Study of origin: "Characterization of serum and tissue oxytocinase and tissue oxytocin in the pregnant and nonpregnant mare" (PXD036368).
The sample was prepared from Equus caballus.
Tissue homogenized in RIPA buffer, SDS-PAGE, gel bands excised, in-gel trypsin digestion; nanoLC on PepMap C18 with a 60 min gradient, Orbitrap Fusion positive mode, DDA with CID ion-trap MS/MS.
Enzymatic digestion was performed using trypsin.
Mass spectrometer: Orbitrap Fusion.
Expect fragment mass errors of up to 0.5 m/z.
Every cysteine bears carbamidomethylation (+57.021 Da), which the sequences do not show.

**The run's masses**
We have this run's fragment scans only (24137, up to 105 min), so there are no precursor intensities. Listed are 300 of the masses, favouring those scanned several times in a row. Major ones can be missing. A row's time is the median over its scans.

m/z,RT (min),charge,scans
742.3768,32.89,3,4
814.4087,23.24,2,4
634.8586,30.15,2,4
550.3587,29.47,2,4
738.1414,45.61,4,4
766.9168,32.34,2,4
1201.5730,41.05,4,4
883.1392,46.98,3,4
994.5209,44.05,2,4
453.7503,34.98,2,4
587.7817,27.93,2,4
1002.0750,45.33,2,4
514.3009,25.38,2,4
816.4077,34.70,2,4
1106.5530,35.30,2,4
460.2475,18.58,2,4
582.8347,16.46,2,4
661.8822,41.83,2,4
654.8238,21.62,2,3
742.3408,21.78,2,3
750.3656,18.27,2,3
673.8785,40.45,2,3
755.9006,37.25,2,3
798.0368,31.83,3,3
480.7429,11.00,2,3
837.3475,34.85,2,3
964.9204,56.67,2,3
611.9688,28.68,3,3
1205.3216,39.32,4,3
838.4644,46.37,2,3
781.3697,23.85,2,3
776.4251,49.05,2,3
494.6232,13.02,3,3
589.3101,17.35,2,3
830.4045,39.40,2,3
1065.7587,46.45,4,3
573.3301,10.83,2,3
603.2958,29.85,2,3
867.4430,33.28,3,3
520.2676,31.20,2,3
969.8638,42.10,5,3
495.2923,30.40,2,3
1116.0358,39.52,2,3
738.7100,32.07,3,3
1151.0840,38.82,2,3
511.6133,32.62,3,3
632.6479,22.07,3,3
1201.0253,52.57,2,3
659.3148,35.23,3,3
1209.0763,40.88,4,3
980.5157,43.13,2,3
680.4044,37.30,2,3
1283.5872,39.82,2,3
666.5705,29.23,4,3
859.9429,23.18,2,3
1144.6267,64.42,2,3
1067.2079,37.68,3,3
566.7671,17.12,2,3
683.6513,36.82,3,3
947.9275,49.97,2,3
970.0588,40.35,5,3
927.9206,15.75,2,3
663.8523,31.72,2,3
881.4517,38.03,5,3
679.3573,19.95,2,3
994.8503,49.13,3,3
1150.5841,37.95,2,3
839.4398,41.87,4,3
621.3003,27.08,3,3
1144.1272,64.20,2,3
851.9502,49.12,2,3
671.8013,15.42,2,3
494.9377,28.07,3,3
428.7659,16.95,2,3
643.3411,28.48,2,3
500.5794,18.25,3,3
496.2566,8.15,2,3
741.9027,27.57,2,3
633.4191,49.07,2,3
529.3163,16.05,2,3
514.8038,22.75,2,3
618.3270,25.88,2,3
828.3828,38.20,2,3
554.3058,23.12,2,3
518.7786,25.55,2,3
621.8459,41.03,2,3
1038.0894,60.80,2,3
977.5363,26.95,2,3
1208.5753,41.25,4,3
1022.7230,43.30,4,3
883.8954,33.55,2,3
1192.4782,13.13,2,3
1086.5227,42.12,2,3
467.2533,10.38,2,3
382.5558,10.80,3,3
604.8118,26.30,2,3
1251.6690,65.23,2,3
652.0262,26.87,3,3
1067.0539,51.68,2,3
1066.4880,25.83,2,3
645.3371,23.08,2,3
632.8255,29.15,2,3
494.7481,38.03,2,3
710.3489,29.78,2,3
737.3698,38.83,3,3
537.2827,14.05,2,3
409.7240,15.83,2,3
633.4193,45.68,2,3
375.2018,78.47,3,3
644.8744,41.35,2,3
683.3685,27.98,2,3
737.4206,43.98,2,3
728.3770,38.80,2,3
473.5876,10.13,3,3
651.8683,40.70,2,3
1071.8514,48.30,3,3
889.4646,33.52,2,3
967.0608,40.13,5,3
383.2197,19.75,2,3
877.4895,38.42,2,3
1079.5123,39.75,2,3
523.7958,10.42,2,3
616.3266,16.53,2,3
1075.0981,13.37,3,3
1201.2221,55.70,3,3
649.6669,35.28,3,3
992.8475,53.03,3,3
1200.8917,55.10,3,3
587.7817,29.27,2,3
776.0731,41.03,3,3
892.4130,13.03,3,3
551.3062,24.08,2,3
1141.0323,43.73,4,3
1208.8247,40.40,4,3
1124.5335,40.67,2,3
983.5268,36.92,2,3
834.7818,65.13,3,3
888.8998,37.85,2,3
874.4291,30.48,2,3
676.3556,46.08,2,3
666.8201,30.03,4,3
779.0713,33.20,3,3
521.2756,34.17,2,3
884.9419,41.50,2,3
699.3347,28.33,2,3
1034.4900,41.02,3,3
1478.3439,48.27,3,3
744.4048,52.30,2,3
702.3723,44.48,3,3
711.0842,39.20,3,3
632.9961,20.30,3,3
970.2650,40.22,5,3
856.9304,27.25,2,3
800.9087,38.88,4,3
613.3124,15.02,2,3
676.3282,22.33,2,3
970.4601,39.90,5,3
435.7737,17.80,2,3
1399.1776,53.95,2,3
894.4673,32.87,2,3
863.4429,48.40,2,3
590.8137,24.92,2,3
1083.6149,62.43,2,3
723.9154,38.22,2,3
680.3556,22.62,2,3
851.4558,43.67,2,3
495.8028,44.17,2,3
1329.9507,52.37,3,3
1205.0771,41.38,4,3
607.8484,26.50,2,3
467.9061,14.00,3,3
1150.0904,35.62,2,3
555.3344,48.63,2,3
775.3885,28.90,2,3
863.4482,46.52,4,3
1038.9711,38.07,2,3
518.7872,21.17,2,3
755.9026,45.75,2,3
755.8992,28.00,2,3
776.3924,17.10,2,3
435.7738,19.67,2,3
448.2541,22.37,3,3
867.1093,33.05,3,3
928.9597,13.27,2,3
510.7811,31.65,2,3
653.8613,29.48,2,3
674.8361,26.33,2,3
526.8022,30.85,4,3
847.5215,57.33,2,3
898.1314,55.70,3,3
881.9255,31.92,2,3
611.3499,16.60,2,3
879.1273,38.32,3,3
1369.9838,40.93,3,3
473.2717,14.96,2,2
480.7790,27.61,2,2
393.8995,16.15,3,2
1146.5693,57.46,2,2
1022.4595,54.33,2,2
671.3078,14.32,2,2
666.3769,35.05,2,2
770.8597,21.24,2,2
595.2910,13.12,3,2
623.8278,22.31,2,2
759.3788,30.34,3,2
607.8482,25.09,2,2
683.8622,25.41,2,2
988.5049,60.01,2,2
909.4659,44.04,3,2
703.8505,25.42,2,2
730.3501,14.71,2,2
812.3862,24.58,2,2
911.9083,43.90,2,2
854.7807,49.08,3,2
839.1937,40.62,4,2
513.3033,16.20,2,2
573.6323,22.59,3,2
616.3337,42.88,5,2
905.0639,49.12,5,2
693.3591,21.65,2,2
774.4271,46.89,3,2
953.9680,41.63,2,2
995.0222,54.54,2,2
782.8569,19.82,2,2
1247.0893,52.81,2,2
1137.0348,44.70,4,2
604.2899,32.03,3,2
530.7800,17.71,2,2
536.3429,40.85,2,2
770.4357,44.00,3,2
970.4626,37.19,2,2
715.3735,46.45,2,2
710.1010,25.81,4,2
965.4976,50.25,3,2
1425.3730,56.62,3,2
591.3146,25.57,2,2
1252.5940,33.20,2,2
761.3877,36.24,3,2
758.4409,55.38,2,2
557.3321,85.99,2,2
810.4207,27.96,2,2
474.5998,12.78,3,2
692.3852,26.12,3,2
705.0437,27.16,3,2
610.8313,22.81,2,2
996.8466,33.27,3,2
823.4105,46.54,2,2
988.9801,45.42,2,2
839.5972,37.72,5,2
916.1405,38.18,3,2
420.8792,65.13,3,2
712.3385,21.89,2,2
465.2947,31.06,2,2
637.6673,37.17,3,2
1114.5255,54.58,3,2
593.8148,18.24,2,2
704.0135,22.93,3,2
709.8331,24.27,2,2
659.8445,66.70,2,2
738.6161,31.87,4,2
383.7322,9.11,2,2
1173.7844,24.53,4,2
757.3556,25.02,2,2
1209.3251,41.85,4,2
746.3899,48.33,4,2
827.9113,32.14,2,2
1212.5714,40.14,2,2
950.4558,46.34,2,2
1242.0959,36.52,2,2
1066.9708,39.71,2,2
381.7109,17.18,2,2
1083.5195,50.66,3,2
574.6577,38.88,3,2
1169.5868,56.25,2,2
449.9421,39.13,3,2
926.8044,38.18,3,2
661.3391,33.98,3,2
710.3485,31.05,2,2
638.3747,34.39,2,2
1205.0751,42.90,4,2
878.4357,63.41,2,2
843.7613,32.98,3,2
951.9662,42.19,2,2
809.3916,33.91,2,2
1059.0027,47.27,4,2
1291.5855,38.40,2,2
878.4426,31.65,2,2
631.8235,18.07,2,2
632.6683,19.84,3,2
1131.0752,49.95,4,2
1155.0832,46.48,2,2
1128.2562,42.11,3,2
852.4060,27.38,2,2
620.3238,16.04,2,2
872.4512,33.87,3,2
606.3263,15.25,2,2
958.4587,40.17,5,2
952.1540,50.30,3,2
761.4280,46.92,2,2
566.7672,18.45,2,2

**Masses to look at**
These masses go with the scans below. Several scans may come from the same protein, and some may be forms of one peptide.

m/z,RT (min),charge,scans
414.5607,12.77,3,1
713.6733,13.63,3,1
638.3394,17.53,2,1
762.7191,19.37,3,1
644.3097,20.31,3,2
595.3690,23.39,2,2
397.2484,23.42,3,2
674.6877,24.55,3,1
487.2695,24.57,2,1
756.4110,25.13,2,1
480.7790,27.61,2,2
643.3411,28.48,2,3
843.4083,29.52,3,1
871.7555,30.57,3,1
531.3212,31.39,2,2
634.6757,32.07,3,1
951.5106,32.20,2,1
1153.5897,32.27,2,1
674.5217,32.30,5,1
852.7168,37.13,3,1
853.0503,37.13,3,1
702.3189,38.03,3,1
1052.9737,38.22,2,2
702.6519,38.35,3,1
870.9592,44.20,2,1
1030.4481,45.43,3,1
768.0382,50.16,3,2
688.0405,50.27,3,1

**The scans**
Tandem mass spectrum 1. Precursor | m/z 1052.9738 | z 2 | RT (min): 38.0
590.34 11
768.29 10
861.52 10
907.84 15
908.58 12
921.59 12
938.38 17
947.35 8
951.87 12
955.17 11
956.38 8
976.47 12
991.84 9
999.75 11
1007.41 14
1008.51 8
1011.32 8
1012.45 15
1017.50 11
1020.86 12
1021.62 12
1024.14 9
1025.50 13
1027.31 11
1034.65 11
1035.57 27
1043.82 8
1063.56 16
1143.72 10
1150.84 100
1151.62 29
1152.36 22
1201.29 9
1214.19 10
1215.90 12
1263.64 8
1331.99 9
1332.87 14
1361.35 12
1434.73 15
Candidate: FFDNFGNLSSDSAIM(ox)GNPR
Conf.: 0.90
Ion assignments:
y5	590.34
y8	861.52
b8-NH3	938.38
y9	976.47
b9-NH3	1025.50
y10	1063.56
y11	1150.84
y12	1263.64
y14	1434.73

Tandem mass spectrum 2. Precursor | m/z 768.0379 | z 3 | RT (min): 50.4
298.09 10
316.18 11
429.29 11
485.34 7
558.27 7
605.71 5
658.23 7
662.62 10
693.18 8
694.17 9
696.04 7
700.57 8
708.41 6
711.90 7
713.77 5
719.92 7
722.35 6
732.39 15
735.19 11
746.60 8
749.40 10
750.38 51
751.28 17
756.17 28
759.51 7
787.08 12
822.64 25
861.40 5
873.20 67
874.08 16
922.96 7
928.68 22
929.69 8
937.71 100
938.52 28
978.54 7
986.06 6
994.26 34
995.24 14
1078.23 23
Candidate: (ac)-GSELETAM(ox)ETLISVFHAHSGK
Conf.: 0.90
Ion assignments:
b3-H2O	298.09
b3	316.18
b4	429.29
y9++	485.34
b5	558.27
b12-H2O++	658.23
y20+++	735.19
y14++	787.08
y15++	822.64
y16++	873.20
y17++	937.71
y18++	994.26

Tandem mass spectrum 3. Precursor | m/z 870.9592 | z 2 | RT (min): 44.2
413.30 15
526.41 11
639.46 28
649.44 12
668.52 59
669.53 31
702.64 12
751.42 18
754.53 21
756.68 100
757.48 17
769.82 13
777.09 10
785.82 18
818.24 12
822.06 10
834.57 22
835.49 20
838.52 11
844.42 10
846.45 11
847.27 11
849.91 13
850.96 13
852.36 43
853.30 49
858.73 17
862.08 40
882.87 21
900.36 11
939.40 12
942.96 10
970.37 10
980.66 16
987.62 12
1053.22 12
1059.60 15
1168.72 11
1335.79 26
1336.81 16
Candidate: GLGTDESTIIDIITHR
Conf.: 0.99
Ion assignments:
y3	413.30
y4	526.41
y5	639.46
y11++	649.44
y6	754.53
y14-H2O++	777.09
a9	846.45
parent-H2O++	862.08
y8	980.66
b10	987.62
y10	1168.72

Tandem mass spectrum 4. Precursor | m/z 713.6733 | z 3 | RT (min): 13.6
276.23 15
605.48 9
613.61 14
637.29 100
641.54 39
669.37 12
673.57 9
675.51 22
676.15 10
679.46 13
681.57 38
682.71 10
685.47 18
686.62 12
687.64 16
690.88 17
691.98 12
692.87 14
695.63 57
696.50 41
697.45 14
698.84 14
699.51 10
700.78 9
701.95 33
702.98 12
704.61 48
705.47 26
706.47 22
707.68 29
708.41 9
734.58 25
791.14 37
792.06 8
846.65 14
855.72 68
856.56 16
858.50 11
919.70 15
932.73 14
Candidate: DDAKEIADTSSGDKTSLETR
Conf.: 0.90
Ion assignments:
y2	276.23
y5	605.48
y17+++	613.61
y18+++	637.29
y12++	641.54
y19+++	675.51
y13++	698.84
parent-H2O+++	707.68
y14++	734.58
y15++	791.14
y16++	855.72
b8	858.50
y17++	919.70
b18++	932.73

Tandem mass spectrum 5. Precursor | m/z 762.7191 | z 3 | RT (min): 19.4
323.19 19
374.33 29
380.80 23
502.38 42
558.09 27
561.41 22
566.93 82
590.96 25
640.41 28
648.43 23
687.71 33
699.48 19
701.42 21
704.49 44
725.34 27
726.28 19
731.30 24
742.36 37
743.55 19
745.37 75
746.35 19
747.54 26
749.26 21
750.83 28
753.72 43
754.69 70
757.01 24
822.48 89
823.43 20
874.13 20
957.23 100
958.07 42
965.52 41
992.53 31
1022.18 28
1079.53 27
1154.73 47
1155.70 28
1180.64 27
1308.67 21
Candidate: ILISLATGNRDEGGEDRDQAR
Conf.: 0.90
Ion assignments:
y5++ or b3-NH3	323.19
y3	374.33
y6++	380.80
y9++	502.38
y10++	566.93
y19+++	687.71
b14++	699.48
y20+++	725.34
parent-H2O+++	757.01
y16++	874.13
b18++	957.23
b11	1154.73
b11 13C	1155.70

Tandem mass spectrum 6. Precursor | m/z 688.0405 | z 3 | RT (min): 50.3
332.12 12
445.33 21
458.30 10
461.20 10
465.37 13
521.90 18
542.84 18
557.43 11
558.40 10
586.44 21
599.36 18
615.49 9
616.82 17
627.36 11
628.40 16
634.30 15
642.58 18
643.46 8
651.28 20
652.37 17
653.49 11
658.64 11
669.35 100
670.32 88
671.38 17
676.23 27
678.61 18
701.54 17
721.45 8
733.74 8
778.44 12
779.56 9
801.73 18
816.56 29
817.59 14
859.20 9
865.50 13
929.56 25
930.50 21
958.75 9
Candidate: ELKELLQTELSGFLDAQK
Conf.: 0.90
Ion assignments:
y4	461.20
b9++	542.84
b10++	599.36
y6	721.45
y7	778.44
b14++	801.73
b15++	859.20
y8	865.50

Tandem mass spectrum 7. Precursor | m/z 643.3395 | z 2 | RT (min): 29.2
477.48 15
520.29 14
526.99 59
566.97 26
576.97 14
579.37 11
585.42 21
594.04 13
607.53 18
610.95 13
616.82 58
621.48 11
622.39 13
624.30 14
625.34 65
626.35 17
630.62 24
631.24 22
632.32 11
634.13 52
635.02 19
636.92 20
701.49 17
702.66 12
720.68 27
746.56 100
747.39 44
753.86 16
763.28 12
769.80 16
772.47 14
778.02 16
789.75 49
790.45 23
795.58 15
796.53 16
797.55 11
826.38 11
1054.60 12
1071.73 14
Candidate: VDVEAAGGEILGR
Conf.: 0.90
Ion assignments:
b6	585.42
y12++	594.04
b7-H2O	624.30
parent-H2O++	634.13
y7	701.49
y8	772.47
b11	1054.60
y11	1071.73

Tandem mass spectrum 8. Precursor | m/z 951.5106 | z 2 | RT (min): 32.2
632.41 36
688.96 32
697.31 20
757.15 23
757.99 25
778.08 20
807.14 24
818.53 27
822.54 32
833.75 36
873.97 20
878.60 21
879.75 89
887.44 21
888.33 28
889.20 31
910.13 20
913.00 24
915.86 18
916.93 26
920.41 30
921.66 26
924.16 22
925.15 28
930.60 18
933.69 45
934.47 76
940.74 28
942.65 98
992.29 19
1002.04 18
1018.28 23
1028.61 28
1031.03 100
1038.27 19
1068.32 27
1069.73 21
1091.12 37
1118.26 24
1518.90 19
Candidate: VHFTAEEKTAIASLWAK
Conf.: 0.65
Alternative assignments: GLRGRPAGGSEPGPPGRQR - 0.05
More than one sequence is compatible with the scan.
Ion assignments (first sequence):
y15++	833.75
b16++	878.60
parent-H2O++	942.65
y14	1518.90

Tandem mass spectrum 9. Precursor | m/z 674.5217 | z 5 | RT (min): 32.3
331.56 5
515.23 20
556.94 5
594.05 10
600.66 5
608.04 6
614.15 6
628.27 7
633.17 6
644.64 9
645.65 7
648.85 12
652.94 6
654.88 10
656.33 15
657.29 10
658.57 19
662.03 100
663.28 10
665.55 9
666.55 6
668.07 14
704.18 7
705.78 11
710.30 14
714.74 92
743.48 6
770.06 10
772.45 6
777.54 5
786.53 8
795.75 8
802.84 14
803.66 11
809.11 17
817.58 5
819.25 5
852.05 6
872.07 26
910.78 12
Candidate: HM(ox)DDLKGTFAQLSELHCDKLHVDPENFR
Conf.: 0.90
Ion assignments:
b4	515.23
y14+++	594.05
b5	628.27
y5	662.03
b18+++	705.78
y6	777.54
y20+++	819.25
b15++	852.05
y22+++	872.07

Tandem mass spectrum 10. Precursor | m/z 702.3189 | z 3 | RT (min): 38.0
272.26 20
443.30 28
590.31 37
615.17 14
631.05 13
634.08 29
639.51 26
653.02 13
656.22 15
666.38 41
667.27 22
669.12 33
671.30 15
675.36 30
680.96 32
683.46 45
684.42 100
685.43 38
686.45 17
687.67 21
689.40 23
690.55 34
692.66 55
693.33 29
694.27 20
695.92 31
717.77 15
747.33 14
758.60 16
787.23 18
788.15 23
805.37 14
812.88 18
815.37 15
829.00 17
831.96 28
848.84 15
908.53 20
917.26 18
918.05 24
Candidate: FFDNFGNLSSDSAIM(ox)GNPR
Conf.: 0.90
Ion assignments:
y2	272.26
y4	443.30
y5	590.31
b12++	666.38
b5	671.30
y13++	689.40
y14++	717.77
b14++	758.60
b15++	831.96
y16++	848.84
b17-H2O++	908.53

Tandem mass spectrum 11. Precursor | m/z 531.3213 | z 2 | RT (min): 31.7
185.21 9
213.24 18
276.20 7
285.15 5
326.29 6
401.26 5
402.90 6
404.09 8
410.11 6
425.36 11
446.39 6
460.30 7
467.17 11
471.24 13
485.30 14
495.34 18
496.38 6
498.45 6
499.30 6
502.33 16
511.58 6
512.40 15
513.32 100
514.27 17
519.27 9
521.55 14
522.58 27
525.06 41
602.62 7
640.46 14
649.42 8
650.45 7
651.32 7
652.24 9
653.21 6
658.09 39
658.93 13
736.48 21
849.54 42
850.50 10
Candidate: VLISFGNAIK
Conf.: 0.90
Ion assignments:
a2	185.21
b2	213.24
b3	326.29
y8++	425.36
y5-NH3	485.30
y5	502.33
parent-H2O++	522.58
y6	649.42
y7	736.48
y8	849.54
y8 13C	850.50

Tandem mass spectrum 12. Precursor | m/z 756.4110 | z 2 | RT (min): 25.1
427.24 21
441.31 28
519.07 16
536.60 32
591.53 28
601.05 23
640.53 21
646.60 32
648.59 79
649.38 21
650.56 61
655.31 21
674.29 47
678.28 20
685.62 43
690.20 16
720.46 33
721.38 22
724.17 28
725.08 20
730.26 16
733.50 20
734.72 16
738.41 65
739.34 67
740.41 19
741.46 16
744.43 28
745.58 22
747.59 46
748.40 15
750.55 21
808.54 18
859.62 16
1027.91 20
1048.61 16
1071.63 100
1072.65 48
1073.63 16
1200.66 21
Candidate: VLVEPDPAAGVAVM(ox)K
Conf.: 0.90
Ion assignments:
b4	441.31
y11++	536.60
y12++	601.05
y13++	650.56
parent-H2O++	747.59
b7	750.55
y9	859.62
b11	1048.61
y11	1071.63
y11 13C	1072.65
y12	1200.66

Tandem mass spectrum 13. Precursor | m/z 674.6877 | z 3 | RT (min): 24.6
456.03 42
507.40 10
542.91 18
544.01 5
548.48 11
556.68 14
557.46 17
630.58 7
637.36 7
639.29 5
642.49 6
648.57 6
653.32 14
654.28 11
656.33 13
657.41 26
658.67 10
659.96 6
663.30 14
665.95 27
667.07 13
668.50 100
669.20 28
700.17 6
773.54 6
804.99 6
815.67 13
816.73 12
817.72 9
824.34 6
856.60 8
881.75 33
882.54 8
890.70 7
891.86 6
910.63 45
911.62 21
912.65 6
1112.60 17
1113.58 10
Candidate: IM(ox)ESFKNM(ox)VPQQALVVR
Conf.: 0.99
Ion assignments:
y8++	456.03
b8++	507.40
b9++	556.68
y5	557.46
y16+++	637.36
y12++	700.17
y13++	773.54
y15++	881.75
y8	910.63
y8 13C	911.62
b9	1112.60
b9 13C	1113.58

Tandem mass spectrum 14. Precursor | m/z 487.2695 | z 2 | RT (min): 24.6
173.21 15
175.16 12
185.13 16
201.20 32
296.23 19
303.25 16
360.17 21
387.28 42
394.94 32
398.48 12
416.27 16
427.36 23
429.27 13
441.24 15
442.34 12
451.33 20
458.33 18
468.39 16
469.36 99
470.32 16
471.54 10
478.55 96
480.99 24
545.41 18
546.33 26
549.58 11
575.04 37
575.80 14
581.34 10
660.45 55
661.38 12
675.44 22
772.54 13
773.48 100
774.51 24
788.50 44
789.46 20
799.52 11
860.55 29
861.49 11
Candidate: LSLDELQR
Conf.: 0.99
Ion assignments:
a2	173.21
y1	175.16
b2	201.20
b3-H2O	296.23
y2	303.25
y6++	387.28
y3	416.27
b4	429.27
parent-H2O++	478.55
y4	545.41
y5	660.45
y5 13C	661.38
y6	773.48
y6 13C	774.51
b7	799.52
y7	860.55
y7 13C	861.49

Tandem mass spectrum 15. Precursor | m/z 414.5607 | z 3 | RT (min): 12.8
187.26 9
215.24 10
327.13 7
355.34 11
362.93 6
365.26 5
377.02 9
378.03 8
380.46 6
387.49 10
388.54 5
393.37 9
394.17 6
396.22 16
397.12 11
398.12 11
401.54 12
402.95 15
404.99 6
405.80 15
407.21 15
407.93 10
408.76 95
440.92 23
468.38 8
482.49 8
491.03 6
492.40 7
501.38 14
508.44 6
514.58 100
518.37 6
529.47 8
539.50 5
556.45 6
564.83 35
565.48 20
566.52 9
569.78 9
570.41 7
Candidate: LTM(ox)GVANALAHK
Conf.: 0.99
Ion assignments:
a2	187.26
b2	215.24
y3	355.34
y7++	362.93
parent-H2O+++	408.76
y9++	440.92
y4	468.38
y10++	514.58
b5	518.37
y11++	564.83

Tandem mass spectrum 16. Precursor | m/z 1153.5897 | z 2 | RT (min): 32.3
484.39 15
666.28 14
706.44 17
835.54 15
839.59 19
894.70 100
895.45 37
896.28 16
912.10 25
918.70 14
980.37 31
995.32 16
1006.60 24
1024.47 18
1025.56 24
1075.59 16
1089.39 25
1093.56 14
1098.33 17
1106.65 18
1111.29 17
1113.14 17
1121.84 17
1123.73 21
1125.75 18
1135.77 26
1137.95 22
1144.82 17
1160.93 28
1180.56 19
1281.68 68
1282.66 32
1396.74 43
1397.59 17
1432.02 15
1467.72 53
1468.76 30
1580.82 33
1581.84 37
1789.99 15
Candidate: VAAEILEIADTSSGDKTSLETR
Conf.: 0.90
Ion assignments:
b5	484.39
y6	706.44
b8	839.59
b18++	895.45
y17++	912.10
y9	1006.60
b10	1025.56
y10-H2O	1075.59
y10	1093.56
parent-H2O++	1144.82
y11	1180.56
y12	1281.68
y12 13C	1282.66
y13	1396.74
y13 13C	1397.59
y14	1467.72
y14 13C	1468.76
y15	1580.82
y15 13C	1581.84

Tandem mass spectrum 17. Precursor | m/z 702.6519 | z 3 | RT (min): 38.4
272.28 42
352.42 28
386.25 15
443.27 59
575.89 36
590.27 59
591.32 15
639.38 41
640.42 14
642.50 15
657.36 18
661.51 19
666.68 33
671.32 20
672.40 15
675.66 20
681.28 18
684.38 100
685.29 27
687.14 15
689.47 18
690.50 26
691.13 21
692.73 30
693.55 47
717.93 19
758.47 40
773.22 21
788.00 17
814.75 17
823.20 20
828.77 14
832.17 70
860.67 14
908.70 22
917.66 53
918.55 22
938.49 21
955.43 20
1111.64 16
Candidate: FFDNFGNLSSDSAIM(ox)GNPR selected as M+1
Conf.: 0.90
Ion assignments:
y2	272.28
y6++	352.42
y3	386.25
y4	443.27
y11++	575.89
y5	590.27
y5 13C	591.32
b12-H2O++	657.36
b12++	666.68
b5	671.32
y13++	689.47
b13-H2O++	692.73
y14++	717.93
b14++	758.47
b15++	832.17
b16++	860.67
b17++	917.66
b8-NH3	938.49
b8	955.43

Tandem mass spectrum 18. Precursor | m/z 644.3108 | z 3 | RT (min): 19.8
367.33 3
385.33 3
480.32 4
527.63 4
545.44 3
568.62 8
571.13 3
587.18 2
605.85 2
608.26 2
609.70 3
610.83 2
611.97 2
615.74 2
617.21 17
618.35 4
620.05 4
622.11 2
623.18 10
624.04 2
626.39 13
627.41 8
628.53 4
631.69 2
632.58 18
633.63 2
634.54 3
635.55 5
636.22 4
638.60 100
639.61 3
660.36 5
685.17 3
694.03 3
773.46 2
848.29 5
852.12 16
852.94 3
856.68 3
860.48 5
Relative to scan 14, the neutral mass is about 957.39 Da heavier. The peaks in common include that scan's y4, y5, y6 and y7.
Candidate: EVSM(ox)DDHKLSLDELQR
Conf.: 0.90
Ion assignments:
y4	545.44
y14+++	568.62
y10++	620.05
parent-H2O+++	638.60
y5	660.36
y6	773.46
y14++	852.12
y7	860.48

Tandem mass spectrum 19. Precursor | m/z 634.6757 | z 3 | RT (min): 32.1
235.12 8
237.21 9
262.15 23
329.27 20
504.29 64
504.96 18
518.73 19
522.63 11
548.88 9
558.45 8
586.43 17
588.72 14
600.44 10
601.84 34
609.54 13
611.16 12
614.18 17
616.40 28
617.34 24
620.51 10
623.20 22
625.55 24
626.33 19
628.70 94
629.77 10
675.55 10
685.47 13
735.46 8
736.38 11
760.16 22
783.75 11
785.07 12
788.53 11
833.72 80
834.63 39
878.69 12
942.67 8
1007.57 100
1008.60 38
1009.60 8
Candidate: VHFTAEEKTAIASLWAK
Conf.: 0.99
Ion assignments:
b2	237.21
b9++	522.63
b10-H2O++	548.88
y16+++	601.84
y11++	609.54
b11++	614.18
parent-H2O+++	628.70
y6	675.55
b6	685.47
y14++	760.16
y7	788.53
y15++	833.72
b16++	878.69

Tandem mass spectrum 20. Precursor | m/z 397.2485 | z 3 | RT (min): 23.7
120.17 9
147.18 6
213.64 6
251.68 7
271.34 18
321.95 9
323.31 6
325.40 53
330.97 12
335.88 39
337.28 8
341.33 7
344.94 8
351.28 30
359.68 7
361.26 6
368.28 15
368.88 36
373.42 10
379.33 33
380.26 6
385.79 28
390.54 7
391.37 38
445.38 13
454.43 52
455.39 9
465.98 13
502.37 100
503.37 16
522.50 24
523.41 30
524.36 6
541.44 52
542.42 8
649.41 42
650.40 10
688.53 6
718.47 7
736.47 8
Compared with scan 11, the neutral mass is about 128.10 Da heavier. Recurring here: scan 11's y5, y6 and y7. Shifted by that mass: that scan's b2 to 341.33 (b3 here), b3 to 454.43 (b4 here).
Candidate: KVLISFGNAIK
Conf.: 0.99
Ion assignments:
immonium F	120.17
y1	147.18
y5++	251.68
b5++	271.34
b3-H2O	323.31
y6++	325.40
b6-H2O++	335.88
b3	341.33
b6++	344.94
y7-H2O++	359.68
y7++	368.88
b7++	373.42
parent-H2O+++	391.37
y4	445.38
b4	454.43
b4 13C	455.39
b9++	465.98
y5	502.37
y5 13C	503.37
b10++ or y10-H2O++	522.50
b5-H2O	523.41
b5	541.44
b5 13C	542.42
y6	649.41
y6 13C	650.40
b6	688.53
y7-H2O	718.47
y7	736.47

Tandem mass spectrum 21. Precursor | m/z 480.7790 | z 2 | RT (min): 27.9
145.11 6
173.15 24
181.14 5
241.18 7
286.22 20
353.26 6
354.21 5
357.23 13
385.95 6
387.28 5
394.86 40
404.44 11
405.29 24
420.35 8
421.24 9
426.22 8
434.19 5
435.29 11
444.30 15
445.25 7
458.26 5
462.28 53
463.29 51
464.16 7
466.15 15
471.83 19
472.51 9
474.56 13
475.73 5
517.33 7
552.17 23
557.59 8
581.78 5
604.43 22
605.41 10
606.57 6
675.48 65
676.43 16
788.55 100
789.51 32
Candidate: TAIASLWAK
Conf.: 0.99
Ion assignments:
a2	145.11
b2	173.15
b3	286.22
b4	357.23
y7-H2O++	385.95
y3-NH3	387.28
y7++	394.86
y3	404.44
b5-H2O	426.22
b5	444.30
parent-H2O++	471.83
y4	517.33
b6	557.59
y5	604.43
y5 13C	605.41
y6	675.48
y6 13C	676.43
y7	788.55
y7 13C	789.51

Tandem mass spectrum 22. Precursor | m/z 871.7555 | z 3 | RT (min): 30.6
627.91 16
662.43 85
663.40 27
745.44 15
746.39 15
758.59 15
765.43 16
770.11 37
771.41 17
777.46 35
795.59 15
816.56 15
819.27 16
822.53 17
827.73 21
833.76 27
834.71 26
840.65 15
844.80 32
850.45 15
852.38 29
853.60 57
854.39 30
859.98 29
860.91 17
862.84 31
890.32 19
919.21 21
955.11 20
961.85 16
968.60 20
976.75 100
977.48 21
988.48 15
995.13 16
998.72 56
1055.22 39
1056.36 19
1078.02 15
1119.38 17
Candidate: GTFAQLSELHCDKLHVDPENFR
Conf.: 0.90
Ion assignments:
y5	662.43
y5 13C	663.40
y12++	765.43
y19+++	770.11
y6	777.46
b8-H2O	816.56
b16++	919.21
y15++	955.11
b17++	976.75
y16++	998.72
y17++	1055.22
y18++	1119.38

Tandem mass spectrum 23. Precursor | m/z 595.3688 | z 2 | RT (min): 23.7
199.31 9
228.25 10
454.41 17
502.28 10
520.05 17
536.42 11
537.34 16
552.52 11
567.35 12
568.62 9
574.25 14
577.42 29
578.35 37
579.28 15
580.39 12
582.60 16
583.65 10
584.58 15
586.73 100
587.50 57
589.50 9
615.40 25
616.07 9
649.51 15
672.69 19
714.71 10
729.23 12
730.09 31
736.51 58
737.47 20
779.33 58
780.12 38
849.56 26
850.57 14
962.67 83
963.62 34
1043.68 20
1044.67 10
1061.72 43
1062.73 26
The same neutral mass as scan 20, in a different charge state and at about the same time. Shared peaks include scan 20's b4, y5, y6 and y7.
Candidate: KVLISFGNAIK
Conf.: 0.99
Ion assignments:
b2	228.25
b4	454.41
y5	502.28
parent-H2O++	586.73
y6	649.51
y7	736.51
y7 13C	737.47
y8	849.56
y8 13C	850.57
y9	962.67
y9 13C	963.62
b10	1043.68
y10	1061.72
y10 13C	1062.73

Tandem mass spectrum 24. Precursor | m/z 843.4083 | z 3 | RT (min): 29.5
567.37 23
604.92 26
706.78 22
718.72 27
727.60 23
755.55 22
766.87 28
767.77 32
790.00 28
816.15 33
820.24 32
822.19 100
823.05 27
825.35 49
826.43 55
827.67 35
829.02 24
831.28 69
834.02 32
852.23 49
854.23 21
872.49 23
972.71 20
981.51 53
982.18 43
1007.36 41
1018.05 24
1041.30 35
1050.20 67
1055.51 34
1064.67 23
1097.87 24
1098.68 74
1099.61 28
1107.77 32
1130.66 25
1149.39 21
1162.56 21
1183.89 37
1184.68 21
Candidate: ACVVHGSDLKDM(ox)TPEQLDDILR
Conf.: 0.90
Ion assignments:
b5	567.37
b13-H2O++	706.78
b14-H2O++	755.55
b8	826.43
b15++	829.02
y14++	852.23
y7	872.49
y17-H2O++	972.71
y17++	981.51
b18++	1007.36
y18++	1050.20
b19++	1064.67
y9	1098.68
y20++	1149.39

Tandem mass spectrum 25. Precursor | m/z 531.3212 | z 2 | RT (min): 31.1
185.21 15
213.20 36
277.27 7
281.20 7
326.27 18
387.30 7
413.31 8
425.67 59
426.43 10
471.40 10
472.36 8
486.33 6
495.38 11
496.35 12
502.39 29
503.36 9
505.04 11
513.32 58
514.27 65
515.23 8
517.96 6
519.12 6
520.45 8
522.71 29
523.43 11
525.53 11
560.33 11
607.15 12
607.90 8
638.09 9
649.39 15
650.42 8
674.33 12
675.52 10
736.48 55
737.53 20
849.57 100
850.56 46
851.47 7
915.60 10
The same precursor as scan 11. Recurring here: scan 11's b2, b3, y5, y6, y7, y8 and y8++.
Candidate: VLISFGNAIK
Conf.: 0.99
Ion assignments:
a2	185.21
b2	213.20
b3	326.27
b4	413.31
y8++	425.67
y5	502.39
y5 13C	503.36
b5	560.33
y6	649.39
y6 13C	650.42
y7	736.48
y7 13C	737.53
y8	849.57
y8 13C	850.56
b9	915.60

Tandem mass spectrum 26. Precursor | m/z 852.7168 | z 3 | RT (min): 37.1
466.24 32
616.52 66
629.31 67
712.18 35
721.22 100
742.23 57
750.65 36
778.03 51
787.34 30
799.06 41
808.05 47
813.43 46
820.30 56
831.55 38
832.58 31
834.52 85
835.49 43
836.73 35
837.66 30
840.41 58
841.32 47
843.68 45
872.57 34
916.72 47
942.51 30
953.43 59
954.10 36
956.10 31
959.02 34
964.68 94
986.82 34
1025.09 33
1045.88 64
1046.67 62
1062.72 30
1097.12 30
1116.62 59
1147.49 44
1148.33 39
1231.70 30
Candidate: GSVHDFPDFNPSQDAEALYTAM(ox)K
Conf.: 0.90
Ion assignments:
y4	466.24
y5	629.31
y13++	721.22
y6	742.23
y14++	778.03
b15++	808.05
y7	813.43
b16++	872.57
y8	942.51
b18++	964.68
b19++	1045.88
b10	1116.62

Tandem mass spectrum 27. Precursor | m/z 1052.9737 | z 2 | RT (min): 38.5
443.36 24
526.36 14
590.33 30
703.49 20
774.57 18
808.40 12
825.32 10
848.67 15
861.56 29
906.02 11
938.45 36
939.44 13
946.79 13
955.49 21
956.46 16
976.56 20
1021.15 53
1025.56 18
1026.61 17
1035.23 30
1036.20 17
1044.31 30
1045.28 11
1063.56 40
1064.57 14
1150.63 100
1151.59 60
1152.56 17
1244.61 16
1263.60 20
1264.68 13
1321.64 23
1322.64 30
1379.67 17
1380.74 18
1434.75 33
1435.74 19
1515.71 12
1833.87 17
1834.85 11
Same precursor as scan 1. Recurring here: that scan's y5, y8, y9, y10, y11, y12 and y14.
Candidate: FFDNFGNLSSDSAIM(ox)GNPR
Conf.: 0.99
Ion assignments:
y4	443.36
y5	590.33
y6	703.49
y7	774.57
b7-NH3	825.32
y16++	848.67
y8	861.56
y17++	906.02
b8-NH3	938.45
b8-NH3 13C	939.44
b8	955.49
b8 13C	956.46
y9	976.56
b9-NH3	1025.56
parent-H2O++	1044.31
y10	1063.56
y10 13C	1064.57
y11	1150.63
y11 13C	1151.59
b11	1244.61
y12	1263.60
y12 13C	1264.68
y14	1434.75
y14 13C	1435.74
b14	1515.71
b17	1833.87
b17 13C	1834.85

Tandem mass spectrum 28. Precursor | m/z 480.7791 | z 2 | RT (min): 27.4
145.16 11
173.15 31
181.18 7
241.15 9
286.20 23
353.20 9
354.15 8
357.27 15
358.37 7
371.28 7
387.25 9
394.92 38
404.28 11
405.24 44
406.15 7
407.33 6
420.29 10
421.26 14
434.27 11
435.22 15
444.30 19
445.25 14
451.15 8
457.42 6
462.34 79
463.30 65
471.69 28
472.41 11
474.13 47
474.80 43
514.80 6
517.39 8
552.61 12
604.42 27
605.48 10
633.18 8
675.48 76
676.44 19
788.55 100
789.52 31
Same precursor as scan 21. Recurring here: that scan's b4, b5, y3, y4, y5, y6, y7 and y7++.
Candidate: TAIASLWAK
Conf.: 0.99
Ion assignments:
a2	145.16
b2	173.15
b3	286.20
b4	357.27
y3-NH3	387.25
y7++	394.92
y3	404.28
y8-H2O++	421.26
b5	444.30
parent-H2O++	471.69
y4	517.39
y5	604.42
y5 13C	605.48
y6	675.48
y6 13C	676.44
y7	788.55
y7 13C	789.52

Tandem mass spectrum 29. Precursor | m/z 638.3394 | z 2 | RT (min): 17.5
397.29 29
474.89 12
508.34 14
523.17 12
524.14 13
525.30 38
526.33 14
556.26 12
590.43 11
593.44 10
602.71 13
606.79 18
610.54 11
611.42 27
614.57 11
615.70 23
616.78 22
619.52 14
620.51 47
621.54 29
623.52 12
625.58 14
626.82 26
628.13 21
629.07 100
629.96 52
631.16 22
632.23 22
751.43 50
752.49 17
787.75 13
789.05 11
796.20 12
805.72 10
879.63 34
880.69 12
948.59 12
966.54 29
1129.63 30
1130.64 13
Candidate: (pyro)-QRQEIIQSYK
Conf.: 0.98
Ion assignments:
y3	397.29
b4-NH3 or y4-NH3	508.34
y4 or b4	525.30
parent-H2O++	629.07
y6	751.43
y6 13C	752.49
b7	879.63
b7 13C	880.69
b8-H2O	948.59
b8	966.54
b9	1129.63
b9 13C	1130.64

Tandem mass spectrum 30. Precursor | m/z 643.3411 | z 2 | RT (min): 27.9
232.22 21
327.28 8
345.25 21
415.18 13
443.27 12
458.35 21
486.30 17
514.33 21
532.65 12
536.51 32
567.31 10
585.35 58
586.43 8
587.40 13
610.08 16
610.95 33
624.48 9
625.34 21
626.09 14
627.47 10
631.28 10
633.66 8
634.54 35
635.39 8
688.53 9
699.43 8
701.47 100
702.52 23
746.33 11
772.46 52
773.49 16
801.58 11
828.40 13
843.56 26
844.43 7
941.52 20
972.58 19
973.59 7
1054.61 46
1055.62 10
Same precursor as scan 7. The peaks in common include scan 7's b6, b11, y7 and y8.
Candidate: VDVEAAGGEILGR
Conf.: 0.99
Ion assignments:
y2	232.22
y3-H2O	327.28
y3	345.25
a4	415.18
b4	443.27
y4	458.35
a5	486.30
b5	514.33
y11++	536.51
b6-H2O	567.31
b6	585.35
b6 13C	586.43
y5	587.40
parent-H2O++	634.54
b8	699.43
y7	701.47
y7 13C	702.52
y8	772.46
y8 13C	773.49
b9	828.40
y9	843.56
y9 13C	844.43
b10	941.52
y10	972.58
y10 13C	973.59
b11	1054.61
b11 13C	1055.62

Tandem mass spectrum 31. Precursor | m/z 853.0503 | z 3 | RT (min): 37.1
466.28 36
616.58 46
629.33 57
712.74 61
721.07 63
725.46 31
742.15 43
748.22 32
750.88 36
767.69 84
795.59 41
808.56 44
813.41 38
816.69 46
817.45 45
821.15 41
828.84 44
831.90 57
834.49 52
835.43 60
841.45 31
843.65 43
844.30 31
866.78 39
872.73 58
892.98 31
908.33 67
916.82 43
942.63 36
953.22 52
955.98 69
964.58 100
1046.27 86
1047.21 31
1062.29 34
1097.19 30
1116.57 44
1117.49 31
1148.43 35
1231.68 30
Candidate: GSVHDFPDFNPSQDAEALYTAM(ox)K selected as M+1
Conf.: 0.80
Alternative assignments: GSVHDFPDFN(deam)PSQDAEALYTAM(ox)K - 0.10
Deamidation and a 13C precursor both add about 1 Da.
Ion assignments (first sequence):
y4	466.28
y5	629.33
y13++	721.07
y7	813.41
b16++	872.73
y8	942.63
b18++	964.58
b19++	1046.27
b10	1116.57
b10 13C	1117.49

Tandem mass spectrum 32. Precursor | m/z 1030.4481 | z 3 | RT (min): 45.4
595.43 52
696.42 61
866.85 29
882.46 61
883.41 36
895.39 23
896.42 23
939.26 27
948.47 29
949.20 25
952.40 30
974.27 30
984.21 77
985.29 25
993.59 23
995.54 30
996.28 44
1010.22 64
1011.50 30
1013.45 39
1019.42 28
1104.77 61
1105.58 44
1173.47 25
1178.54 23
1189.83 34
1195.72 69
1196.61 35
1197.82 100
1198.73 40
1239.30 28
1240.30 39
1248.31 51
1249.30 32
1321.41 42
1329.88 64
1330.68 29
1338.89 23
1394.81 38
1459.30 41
Candidate: VDWDDRWVNDVEDSYGQQWTYEQR
Conf.: 0.90
Ion assignments:
y4	595.43
y5	696.42
b14++	866.85
y6	882.46
y6 13C	883.41
y14++	895.39
b15-H2O++	939.26
y15++	952.40
y7-NH3	993.59
b18++	1104.77
y9-NH3	1178.54
y9	1195.72
y9 13C	1196.61
b19++	1197.82
b20-H2O++	1239.30
b20++	1248.31
b21++	1329.88

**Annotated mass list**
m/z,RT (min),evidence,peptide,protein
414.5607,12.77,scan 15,LTM(ox)GVANALAHK,GLNB2
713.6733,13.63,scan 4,DDAKEIADTSSGDKTSLETR,ANXA6
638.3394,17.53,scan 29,(pyro)-QRQEIIQSYK,ANXA6
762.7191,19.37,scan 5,ILISLATGNRDEGGEDRDQAR,ANXA6
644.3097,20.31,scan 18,EVSM(ox)DDHKLSLDELQR,ATP1A1
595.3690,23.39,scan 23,KVLISFGNAIK,GLNB2
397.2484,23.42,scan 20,KVLISFGNAIK,GLNB2
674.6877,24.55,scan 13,IM(ox)ESFKNM(ox)VPQQALVVR,ATP1A1
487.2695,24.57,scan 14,LSLDELQR,ATP1A1
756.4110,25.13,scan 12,VLVEPDPAAGVAVM(ox)K,ECI1
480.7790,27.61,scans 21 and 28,TAIASLWAK,GLNB2
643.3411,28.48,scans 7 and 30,VDVEAAGGEILGR,GLNB2
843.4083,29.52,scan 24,ACVVHGSDLKDM(ox)TPEQLDDILR,ATP1A1
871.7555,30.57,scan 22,GTFAQLSELHCDKLHVDPENFR,GLNB2
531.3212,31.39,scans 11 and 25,VLISFGNAIK,GLNB2
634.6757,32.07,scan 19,VHFTAEEKTAIASLWAK,GLNB2
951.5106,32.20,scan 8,VHFTAEEKTAIASLWAK (uncertain),"GLNB2, if the peptide is right"
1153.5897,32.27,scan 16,VAAEILEIADTSSGDKTSLETR,a variant or close relative of ANXA6
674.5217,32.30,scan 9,HM(ox)DDLKGTFAQLSELHCDKLHVDPENFR,GLNB2
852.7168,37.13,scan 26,GSVHDFPDFNPSQDAEALYTAM(ox)K,ANXA6
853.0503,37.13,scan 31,GSVHDFPDFNPSQDAEALYTAM(ox)K selected as M+1 (uncertain),ANXA6
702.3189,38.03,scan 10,FFDNFGNLSSDSAIM(ox)GNPR,GLNB2
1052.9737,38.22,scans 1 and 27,FFDNFGNLSSDSAIM(ox)GNPR,GLNB2
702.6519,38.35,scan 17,FFDNFGNLSSDSAIM(ox)GNPR selected as M+1,GLNB2
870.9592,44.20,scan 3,GLGTDESTIIDIITHR,ANXA6
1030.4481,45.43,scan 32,VDWDDRWVNDVEDSYGQQWTYEQR,ATP1A1
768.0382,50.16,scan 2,(ac)-GSELETAM(ox)ETLISVFHAHSGK,S100A1
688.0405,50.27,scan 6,ELKELLQTELSGFLDAQK,S100A1

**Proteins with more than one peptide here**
- Scans 1, 7, 9, 10, 11, 15, 17, 19, 20, 21, 22, 23, 25, 27, 28 and 30: 9 peptides of Globin B2 (GLNB2, A0A1K0FUK6). These scans cover residues 2-31, 42-60, 67-105 and 134-145 of its 147 residues. Scan 8 may belong here too.
- Scans 2 and 6: 2 peptides of Protein S100-A1 (S100A1, F6UNB9). These scans cover residues 146-166 and 177-194 of its 238 residues.
- Scans 3, 4, 5, 16, 26, 29 and 31: 6 peptides of Annexin (ANXA6, F6W787) or of its close relatives.
- Scans 13, 14, 18, 24 and 32: 5 peptides of Sodium/potassium-transporting ATPase subunit alpha-1 (ATP1A1, P18907). These scans cover residues 36-51, 155-171, 660-681 and 886-909 of its 1021 residues.